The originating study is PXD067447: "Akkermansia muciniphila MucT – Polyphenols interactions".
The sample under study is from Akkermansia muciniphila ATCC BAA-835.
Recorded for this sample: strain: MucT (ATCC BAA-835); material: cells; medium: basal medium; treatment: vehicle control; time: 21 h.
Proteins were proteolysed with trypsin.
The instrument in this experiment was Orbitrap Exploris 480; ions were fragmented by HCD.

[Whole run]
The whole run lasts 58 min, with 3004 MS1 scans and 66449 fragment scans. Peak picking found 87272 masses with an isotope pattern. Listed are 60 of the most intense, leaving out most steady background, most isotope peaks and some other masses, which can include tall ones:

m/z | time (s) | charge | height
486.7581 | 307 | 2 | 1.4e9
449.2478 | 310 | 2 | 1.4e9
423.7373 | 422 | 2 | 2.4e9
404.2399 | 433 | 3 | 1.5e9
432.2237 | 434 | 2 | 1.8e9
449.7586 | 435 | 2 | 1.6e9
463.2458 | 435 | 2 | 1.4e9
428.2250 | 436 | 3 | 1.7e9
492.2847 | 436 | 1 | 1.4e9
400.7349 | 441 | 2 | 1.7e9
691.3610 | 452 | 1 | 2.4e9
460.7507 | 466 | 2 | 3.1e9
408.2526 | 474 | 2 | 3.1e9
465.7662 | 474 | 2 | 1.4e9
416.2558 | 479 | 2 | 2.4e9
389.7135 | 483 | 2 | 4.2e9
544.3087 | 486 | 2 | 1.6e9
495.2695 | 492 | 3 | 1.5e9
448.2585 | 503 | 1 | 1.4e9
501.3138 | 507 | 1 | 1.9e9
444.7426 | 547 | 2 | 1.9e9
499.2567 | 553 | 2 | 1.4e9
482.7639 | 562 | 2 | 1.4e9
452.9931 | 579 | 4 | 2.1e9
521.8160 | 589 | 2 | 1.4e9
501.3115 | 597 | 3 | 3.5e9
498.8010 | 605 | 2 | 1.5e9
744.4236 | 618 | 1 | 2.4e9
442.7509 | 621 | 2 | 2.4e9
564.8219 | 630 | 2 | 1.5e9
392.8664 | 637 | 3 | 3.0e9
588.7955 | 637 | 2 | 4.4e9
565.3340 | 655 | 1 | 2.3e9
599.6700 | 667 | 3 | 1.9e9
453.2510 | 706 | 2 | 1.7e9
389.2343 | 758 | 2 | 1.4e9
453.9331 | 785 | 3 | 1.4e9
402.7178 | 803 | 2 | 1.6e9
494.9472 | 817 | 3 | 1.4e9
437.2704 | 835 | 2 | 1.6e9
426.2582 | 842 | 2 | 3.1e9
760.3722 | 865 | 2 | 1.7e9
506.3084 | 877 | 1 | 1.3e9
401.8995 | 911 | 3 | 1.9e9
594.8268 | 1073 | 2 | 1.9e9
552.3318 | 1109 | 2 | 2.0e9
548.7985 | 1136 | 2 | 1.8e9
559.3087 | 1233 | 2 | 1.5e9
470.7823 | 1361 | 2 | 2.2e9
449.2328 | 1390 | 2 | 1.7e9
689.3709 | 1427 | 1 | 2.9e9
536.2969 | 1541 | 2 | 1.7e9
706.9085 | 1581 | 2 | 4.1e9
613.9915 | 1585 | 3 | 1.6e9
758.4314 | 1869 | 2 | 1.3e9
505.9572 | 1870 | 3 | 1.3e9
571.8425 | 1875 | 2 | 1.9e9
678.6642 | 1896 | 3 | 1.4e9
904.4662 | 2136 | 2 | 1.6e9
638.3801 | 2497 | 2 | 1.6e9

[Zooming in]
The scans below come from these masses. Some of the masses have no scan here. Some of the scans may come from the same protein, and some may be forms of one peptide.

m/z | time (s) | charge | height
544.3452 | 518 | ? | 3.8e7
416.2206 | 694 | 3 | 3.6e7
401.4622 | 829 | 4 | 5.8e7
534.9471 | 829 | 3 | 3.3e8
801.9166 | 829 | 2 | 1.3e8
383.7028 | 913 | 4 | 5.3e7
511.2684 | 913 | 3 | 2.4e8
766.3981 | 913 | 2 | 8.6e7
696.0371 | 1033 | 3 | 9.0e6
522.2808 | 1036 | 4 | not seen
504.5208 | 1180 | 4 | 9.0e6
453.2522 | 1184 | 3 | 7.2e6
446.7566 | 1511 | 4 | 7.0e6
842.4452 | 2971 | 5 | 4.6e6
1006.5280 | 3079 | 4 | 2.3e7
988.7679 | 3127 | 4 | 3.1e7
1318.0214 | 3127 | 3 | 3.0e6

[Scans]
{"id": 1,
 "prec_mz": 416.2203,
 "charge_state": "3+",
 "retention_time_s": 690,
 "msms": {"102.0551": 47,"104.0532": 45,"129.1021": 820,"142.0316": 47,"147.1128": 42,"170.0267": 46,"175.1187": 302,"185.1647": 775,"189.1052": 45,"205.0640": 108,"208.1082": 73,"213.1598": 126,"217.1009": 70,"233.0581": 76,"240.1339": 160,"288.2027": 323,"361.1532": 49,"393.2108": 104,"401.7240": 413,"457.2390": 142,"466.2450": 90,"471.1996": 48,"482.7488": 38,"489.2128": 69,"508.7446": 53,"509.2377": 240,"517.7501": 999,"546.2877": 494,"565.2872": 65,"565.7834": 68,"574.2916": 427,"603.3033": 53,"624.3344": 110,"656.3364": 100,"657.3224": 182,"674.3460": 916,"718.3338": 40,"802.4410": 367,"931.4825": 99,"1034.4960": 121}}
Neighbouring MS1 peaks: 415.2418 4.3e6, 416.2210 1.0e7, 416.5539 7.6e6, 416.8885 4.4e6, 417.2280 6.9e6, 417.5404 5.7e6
Peaks accounted for: 175.1187: y1; 288.2027: y2; 546.2877: y4; 674.3460: y5; 802.4410: y6; 401.7240: y6++; 931.4825: y7; 466.2450: y7++; 1034.4960: y8; 517.7501: y8++; 574.2916: y9++; 213.1598: b2; 656.3364: y5-H2O; 657.3224: y5-NH3; 393.2108: y6-NH3++; 457.2390: y7-H2O++; 508.7446: y8-H2O++; 509.2377: y8-NH3++; 565.2872: y9-H2O++; 565.7834: y9-NH3++; 185.1647: a2; 189.1052: internal-IC-CO; 205.0640: internal-CE-CO; 217.1009: internal-IC; 233.0581: internal-CE; 361.1532: internal-CEK; 489.2128: internal-CEKQ; 102.0551: imm. E
What it could be: {"VICEKQEELR": "low", "VLCEKQEELR": "low"}
From: Polyribonucleotide nucleotidyltransferase (pnp, B2UNA9)

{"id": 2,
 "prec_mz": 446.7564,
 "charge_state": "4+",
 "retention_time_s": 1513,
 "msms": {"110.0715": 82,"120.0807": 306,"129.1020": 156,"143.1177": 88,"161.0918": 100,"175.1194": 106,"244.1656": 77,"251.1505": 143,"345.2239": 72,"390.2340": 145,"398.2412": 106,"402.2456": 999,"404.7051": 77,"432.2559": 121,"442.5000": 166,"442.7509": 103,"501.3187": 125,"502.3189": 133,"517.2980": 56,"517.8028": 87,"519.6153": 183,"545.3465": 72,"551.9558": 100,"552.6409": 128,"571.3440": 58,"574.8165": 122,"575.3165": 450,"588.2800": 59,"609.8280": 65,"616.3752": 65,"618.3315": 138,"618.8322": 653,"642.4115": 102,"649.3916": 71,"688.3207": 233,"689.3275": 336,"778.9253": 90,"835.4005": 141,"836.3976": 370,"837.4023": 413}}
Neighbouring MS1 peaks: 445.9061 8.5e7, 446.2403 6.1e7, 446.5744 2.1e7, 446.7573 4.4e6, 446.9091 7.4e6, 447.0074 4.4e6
Peaks accounted for: 175.1194: y1; 432.2559: y3; 545.3465: y4; 616.3752: y5; 778.9253: y14++; 519.6153: y14+++; 552.6409: y15+++; 442.5000: precursor-NH3++++; 442.7509: precursor-NH3++++ M+1
What it could be: {"KVGALRDEVEAAIKER": "fairly high"}
From: Polyribonucleotide nucleotidyltransferase (pnp, B2UNA9)

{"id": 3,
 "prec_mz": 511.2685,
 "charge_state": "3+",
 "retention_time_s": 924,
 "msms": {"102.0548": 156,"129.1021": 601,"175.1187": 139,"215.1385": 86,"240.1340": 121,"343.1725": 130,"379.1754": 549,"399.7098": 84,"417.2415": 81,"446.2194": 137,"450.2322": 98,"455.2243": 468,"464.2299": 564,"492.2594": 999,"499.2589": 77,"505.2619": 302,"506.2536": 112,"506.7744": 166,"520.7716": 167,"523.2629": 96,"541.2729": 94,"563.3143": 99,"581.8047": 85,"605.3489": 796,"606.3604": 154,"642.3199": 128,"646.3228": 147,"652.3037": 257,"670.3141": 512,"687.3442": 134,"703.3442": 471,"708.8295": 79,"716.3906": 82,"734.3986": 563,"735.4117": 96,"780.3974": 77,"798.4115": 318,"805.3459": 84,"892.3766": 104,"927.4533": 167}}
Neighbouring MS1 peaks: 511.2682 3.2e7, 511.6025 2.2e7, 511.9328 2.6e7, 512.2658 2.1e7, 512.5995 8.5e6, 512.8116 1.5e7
Peaks accounted for: 175.1187: y1; 379.1754: y3; 492.2594: y4; 605.3489: y5; 343.1725: b3; 541.2729: b5; 670.3141: b6; 798.4115: b7; 399.7098: b7++; 927.4533: b8; 464.2299: b8++; 520.7716: b9++; 523.2629: b5-H2O; 652.3037: b6-H2O; 780.3974: b7-H2O; 455.2243: b8-H2O++; 102.0548: a1; 642.3199: a6; 505.2619: precursor-H2O+++; 215.1385: internal-LT
What it could be: {"EGRPTEKEILTCR": "high"}
From: Polyribonucleotide nucleotidyltransferase (pnp, B2UNA9)

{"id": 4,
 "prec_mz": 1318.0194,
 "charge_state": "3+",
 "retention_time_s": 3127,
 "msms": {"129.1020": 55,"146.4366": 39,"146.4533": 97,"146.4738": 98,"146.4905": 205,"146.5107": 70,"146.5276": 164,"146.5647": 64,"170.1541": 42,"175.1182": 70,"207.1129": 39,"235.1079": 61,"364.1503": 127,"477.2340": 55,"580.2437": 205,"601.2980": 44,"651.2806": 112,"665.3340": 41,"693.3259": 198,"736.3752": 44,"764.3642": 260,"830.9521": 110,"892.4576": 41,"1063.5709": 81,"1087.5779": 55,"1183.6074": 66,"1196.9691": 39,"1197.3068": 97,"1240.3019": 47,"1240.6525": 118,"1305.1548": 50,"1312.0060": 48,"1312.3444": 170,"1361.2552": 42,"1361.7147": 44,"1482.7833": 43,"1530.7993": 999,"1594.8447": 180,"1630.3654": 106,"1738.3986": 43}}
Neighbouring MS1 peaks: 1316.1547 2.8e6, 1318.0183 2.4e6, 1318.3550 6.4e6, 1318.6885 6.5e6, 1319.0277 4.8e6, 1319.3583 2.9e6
Peaks accounted for: 175.1182: y1; 830.9521: y14++; 1183.6074: y21++; 1530.7993: y27++; 1594.8447: y28++; 1630.3654: y29++; 1738.3986: y31++; 1196.9691: y32+++; 235.1079: b2; 364.1503: b3; 477.2340: b4; 580.2437: b5; 693.3259: b6; 764.3642: b7; 892.4576: b8; 207.1129: a2; 665.3340: a6; 1312.0060: precursor-H2O+++; 1312.3444: precursor-NH3+++; 1197.3068: y32+++ M+1
What it could be: {"AYELCLAKPELLEIGYEIAGDRIEEAIYAPSKVER": "fairly high"}
From: Polyribonucleotide nucleotidyltransferase (pnp, B2UNA9)

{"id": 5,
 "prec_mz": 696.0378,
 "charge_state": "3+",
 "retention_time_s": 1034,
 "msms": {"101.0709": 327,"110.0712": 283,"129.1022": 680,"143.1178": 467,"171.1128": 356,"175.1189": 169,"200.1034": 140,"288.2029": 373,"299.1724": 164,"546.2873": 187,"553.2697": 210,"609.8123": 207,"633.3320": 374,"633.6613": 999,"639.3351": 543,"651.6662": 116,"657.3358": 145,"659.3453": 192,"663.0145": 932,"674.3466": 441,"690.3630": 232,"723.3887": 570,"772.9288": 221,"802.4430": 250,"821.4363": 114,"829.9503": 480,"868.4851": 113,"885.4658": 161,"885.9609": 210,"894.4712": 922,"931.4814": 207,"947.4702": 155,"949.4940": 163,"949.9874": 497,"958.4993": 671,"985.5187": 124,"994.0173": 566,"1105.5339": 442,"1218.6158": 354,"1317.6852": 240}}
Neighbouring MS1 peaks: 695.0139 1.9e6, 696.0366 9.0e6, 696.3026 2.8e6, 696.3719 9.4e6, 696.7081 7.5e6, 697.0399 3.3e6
Peaks accounted for: 175.1189: y1; 288.2029: y2; 546.2873: y4; 674.3466: y5; 802.4430: y6; 931.4814: y7; 1105.5339: y8; 553.2697: y8++; 1218.6158: y9; 609.8123: y9++; 1317.6852: y10; 659.3453: y10++; 723.3887: y11++; 772.9288: y12++; 829.9503: y13++; 894.4712: y14++; 958.4993: y15++; 639.3351: y15+++; 994.0173: y16++; 663.0145: y16+++; 171.1128: b2; 299.1724: b3; 868.4851: b8; 821.4363: y13-NH3++; 885.4658: y14-H2O++; 885.9609: y14-NH3++; 949.4940: y15-H2O++; 949.9874: y15-NH3++; 143.1178: a2; 690.3630: precursor-NH3+++; 200.1034: internal-AQ; 101.0709: imm. Q
What it could be: {"VAQENVKVIC[Propionamide]EKQEELR": "fairly high"}
From: Polyribonucleotide nucleotidyltransferase (pnp, B2UNA9)

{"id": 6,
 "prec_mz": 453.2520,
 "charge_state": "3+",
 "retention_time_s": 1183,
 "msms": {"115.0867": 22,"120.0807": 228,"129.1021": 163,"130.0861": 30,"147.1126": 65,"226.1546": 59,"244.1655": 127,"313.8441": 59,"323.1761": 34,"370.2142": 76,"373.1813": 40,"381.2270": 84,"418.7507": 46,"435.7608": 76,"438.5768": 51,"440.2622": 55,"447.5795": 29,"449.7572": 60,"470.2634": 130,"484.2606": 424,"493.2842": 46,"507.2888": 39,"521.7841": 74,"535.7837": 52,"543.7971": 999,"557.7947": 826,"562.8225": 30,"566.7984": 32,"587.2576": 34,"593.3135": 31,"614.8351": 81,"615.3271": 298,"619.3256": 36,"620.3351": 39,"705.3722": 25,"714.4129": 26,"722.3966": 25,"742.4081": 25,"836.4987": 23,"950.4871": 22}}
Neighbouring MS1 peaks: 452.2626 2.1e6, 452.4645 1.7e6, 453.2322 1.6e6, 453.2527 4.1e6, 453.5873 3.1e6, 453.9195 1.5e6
Peaks accounted for: 147.1126: y1; 244.1655: y2; 619.3256: y5; 493.2842: y8++; 381.2270: y9+++; 373.1813: b3; 370.2142: b6++; 484.2606: b8++; 557.7947: b9++; 129.1021: y1-H2O; 130.0861: y1-NH3; 226.1546: y2-H2O; 562.8225: y9-NH3++; 620.3351: y10-NH3++; 722.3966: b6-NH3; 950.4871: b8-NH3; 447.5795: precursor-NH3+++; 742.4081: internal-PLRPMF; 120.0807: imm. F
What it could be: {"TDRPLRPMFPK": "high"}
From: Polyribonucleotide nucleotidyltransferase (pnp, B2UNA9)

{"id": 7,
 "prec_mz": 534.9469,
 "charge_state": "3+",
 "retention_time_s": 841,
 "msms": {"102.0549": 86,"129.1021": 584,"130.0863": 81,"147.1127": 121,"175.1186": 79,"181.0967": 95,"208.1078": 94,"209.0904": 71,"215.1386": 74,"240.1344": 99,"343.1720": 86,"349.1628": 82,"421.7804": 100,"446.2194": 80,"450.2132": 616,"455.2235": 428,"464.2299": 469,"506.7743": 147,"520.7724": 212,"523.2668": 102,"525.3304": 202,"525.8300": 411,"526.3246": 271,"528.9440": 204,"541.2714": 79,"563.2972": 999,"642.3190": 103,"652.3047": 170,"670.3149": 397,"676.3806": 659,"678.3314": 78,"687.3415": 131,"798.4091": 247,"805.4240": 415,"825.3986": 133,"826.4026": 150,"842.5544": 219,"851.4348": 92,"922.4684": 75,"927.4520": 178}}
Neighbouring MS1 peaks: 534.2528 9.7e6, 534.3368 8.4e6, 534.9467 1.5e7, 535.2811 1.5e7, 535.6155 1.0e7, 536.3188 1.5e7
Relative to scan 3, the neutral mass is about 71.04 Da heavier. The peaks in common include that scan's b3, b5, b6, b7, b8, b8++, b9++ and y1. Shifted by that mass: that scan's y3 to 450.2132, y4 to 563.2972, y5 to 676.3806.
Peaks accounted for: 175.1186: y1; 349.1628: y2; 450.2132: y3; 563.2972: y4; 676.3806: y5; 805.4240: y6; 343.1720: b3; 541.2714: b5; 670.3149: b6; 798.4091: b7; 927.4520: b8; 464.2299: b8++; 520.7724: b9++; 523.2668: b5-H2O; 652.3047: b6-H2O; 455.2235: b8-H2O++; 102.0549: a1; 642.3190: a6; 528.9440: precursor-H2O+++; 215.1386: internal-LT
What it could be: {"EGRPTEKEILTC[Propionamide]R": "fairly high"}
From: Polyribonucleotide nucleotidyltransferase (pnp, B2UNA9)

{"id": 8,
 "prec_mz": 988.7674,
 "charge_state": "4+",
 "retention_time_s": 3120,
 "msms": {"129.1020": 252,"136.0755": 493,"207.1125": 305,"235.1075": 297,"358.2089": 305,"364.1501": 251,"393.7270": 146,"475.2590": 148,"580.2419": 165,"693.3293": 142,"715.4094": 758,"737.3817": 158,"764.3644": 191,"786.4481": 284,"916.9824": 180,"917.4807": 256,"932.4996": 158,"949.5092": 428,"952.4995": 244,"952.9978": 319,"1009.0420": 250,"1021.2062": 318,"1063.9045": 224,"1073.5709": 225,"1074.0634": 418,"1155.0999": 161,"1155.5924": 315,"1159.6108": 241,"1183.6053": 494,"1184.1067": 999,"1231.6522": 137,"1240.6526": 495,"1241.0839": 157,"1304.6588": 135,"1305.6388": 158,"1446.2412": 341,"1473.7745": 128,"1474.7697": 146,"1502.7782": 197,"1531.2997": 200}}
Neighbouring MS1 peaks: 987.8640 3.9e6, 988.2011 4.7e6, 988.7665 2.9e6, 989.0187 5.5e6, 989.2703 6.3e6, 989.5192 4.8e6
The same neutral mass as scan 4, in a different charge state and at about the same time. Shared peaks include that scan's b2, b3, b5, b6, b7 and y21++.
Peaks accounted for: 715.4094: y6; 358.2089: y6++; 786.4481: y7; 393.7270: y7++; 949.5092: y8; 475.2590: y8++; 916.9824: y16++; 952.4995: y17++; 1009.0420: y18++; 1073.5709: y19++; 1155.0999: y20++; 1183.6053: y21++; 1304.6588: y23++; 235.1075: b2; 364.1501: b3; 580.2419: b5; 693.3293: b6; 764.3644: b7; 1231.6522: b11; 1473.7745: b13; 737.3817: b13++; 207.1125: a2; 136.0755: imm. Y; 917.4807: y16++ M+1; 952.9978: y17++ M+1; 1074.0634: y19++ M+1; 1155.5924: y20++ M+1; 1184.1067: y21++ M+1; 1474.7697: b13 M+1
What it could be: {"AYELCLAKPELLEIGYEIAGDRIEEAIYAPSKVER": "high"}
From: Polyribonucleotide nucleotidyltransferase (pnp, B2UNA9)

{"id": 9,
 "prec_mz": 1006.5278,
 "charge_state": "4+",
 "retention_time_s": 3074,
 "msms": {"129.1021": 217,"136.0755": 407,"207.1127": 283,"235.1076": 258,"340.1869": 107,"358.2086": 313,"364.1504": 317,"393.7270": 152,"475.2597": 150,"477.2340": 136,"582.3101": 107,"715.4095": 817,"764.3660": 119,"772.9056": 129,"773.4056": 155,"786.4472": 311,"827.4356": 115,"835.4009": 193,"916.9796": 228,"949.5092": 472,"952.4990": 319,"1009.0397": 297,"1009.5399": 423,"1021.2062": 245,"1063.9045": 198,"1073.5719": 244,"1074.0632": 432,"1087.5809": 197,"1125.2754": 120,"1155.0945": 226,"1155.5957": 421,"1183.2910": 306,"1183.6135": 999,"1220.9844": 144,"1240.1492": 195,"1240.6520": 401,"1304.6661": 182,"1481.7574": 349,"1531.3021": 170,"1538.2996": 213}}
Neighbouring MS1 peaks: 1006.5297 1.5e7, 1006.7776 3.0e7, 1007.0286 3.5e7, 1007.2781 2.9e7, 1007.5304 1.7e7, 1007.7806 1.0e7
Against scan 8, this peptide measures about 71.04 Da heavier. The peaks in common include that scan's y8, y8++, y16++, y17++, y18++, y20++, y21++ and y23++. Shifted by that mass, divided by the ion's charge: scan 8's b6 to 764.3660, b7 to 835.4009, b13++ to 772.9056.
Peaks accounted for: 715.4095: y6; 358.2086: y6++; 786.4472: y7; 393.7270: y7++; 949.5092: y8; 475.2597: y8++; 916.9796: y16++; 952.4990: y17++; 1009.0397: y18++; 1155.0945: y20++; 1183.6135: y21++; 1240.1492: y22++; 1304.6661: y23++; 235.1076: b2; 364.1504: b3; 477.2340: b4; 764.3660: b6; 835.4009: b7; 772.9056: b13++; 1240.6520: b33+++; 207.1127: a2; 340.1869: internal-PEL; 582.3101: internal-PELLE; 136.0755: imm. Y; 773.4056: b13++ M+1; 1009.5399: y18++ M+1; 1155.5957: y20++ M+1
What it could be: {"AYELC[Propionamide]LAKPELLEIGYEIAGDRIEEAIYAPSKVER": "medium"}
From: Polyribonucleotide nucleotidyltransferase (pnp, B2UNA9), if the peptide is right

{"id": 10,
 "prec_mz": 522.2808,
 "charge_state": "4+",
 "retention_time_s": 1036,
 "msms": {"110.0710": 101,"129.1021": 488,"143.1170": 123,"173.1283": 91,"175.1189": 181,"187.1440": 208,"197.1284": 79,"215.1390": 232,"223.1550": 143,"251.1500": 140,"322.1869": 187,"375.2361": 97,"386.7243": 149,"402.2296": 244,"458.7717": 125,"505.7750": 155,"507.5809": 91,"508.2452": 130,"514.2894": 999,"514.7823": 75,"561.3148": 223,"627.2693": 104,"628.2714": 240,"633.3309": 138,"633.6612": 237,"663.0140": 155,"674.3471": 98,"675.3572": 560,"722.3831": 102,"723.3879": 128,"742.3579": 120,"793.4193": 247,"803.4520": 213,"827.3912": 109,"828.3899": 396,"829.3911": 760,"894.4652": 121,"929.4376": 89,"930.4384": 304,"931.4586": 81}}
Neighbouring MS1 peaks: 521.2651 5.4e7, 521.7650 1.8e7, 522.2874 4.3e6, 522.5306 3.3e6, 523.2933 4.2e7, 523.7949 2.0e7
Peaks accounted for: 175.1189: y1; 674.3471: y5; 723.3879: y11++; 894.4652: y14++; 663.0140: y16+++; 143.1170: a2
What it could be: {"VAQENVKVIC[Propionamide]EKQEELR": "very low"}
From: Polyribonucleotide nucleotidyltransferase (pnp, B2UNA9), if the peptide is right

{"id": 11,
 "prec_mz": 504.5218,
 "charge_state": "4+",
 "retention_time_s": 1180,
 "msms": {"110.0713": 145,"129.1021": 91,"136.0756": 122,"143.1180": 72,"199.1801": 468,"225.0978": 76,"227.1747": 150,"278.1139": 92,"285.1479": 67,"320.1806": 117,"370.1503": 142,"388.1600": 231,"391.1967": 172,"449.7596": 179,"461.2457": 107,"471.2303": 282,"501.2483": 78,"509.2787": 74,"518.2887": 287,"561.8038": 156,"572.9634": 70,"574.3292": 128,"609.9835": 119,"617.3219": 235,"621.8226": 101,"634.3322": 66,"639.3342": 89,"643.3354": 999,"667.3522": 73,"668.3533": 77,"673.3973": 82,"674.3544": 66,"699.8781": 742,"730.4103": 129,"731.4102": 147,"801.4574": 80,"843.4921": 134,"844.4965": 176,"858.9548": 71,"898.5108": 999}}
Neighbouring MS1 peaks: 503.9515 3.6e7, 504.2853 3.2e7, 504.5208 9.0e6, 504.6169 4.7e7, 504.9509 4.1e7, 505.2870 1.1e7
Compared with scan 5, this peptide measures about 71.03 Da lighter. Shared peaks include scan 5's y5. Shifted by that mass, divided by the ion's charge: scan 5's y14++ to 858.9548, y16+++ to 639.3342.
Peaks accounted for: 674.3544: y5; 858.9548: y14++; 572.9634: y14+++; 639.3342: y16+++; 143.1180: a2
What it could be: {"VAQENVKVICEKQEELR": "low"}
From: Polyribonucleotide nucleotidyltransferase (pnp, B2UNA9), if the peptide is right

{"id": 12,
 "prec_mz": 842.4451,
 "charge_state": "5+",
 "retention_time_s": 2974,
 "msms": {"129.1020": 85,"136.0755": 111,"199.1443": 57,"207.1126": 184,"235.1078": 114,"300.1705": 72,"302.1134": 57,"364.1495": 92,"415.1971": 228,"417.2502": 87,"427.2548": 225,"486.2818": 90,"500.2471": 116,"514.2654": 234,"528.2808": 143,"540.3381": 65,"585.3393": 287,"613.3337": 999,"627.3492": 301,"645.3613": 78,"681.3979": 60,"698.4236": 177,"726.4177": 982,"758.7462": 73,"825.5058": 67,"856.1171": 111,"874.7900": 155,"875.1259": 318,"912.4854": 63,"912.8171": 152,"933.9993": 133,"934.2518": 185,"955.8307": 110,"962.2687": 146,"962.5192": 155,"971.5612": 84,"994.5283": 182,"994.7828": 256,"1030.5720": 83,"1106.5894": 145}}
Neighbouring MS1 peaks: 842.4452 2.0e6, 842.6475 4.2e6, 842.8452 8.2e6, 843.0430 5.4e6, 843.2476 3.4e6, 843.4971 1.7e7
Relative to scan 8, this peptide measures about 256.15 Da heavier. The peaks in common include scan 8's b2 and b3. Shifted by that mass, divided by the ion's charge: scan 8's y6 to 971.5612 (y8 here), y6++ to 486.2818 (y8++ here).
Peaks accounted for: 971.5612: y8; 486.2818: y8++; 874.7900: y23+++; 912.4854: y24+++; 235.1078: b2; 364.1495: b3; 129.1020: y1-H2O; 207.1126: a2; 136.0755: imm. Y; 875.1259: y23+++ M+1; 912.8171: y24+++ M+1
What it could be: {"AYELCLAKPELLEIGYEIAGDRIEEAIYAPSKVERQK": "low"}
From: Polyribonucleotide nucleotidyltransferase (pnp, B2UNA9), if the peptide is right

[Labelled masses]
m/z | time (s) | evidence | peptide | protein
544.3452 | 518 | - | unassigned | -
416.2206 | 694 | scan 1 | VICEKQEELR (I or L uncertain) | pnp
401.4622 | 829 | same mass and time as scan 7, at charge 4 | EGRPTEKEILTC[Propionamide]R | pnp
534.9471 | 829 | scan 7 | EGRPTEKEILTC[Propionamide]R | pnp
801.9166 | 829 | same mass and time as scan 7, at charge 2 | EGRPTEKEILTC[Propionamide]R | pnp
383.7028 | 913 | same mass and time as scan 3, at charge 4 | EGRPTEKEILTCR | pnp
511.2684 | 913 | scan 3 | EGRPTEKEILTCR | pnp
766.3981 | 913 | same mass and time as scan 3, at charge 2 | EGRPTEKEILTCR | pnp
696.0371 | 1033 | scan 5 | VAQENVKVIC[Propionamide]EKQEELR | pnp
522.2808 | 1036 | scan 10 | VAQENVKVIC[Propionamide]EKQEELR (only a guess) | pnp, if the peptide is right
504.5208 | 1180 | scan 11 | VAQENVKVICEKQEELR (uncertain) | pnp, if the peptide is right
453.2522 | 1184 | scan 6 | TDRPLRPMFPK | pnp
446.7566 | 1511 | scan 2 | KVGALRDEVEAAIKER | pnp
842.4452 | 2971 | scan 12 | AYELCLAKPELLEIGYEIAGDRIEEAIYAPSKVERQK (uncertain) | pnp, if the peptide is right
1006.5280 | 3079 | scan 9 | AYELC[Propionamide]LAKPELLEIGYEIAGDRIEEAIYAPSKVER (uncertain) | pnp, if the peptide is right
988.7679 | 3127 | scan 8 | AYELCLAKPELLEIGYEIAGDRIEEAIYAPSKVER | pnp
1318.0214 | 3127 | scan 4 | AYELCLAKPELLEIGYEIAGDRIEEAIYAPSKVER | pnp

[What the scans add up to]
- Scans 1, 2, 3, 4, 5, 6, 7 and 8: 6 peptides of Polyribonucleotide nucleotidyltransferase (pnp, B2UNA9). These scans cover residues 80-92, 94-104, 206-222, 231-265 and 268-283 of its 714 residues. Scans 9, 10, 11 and 12 may belong here too.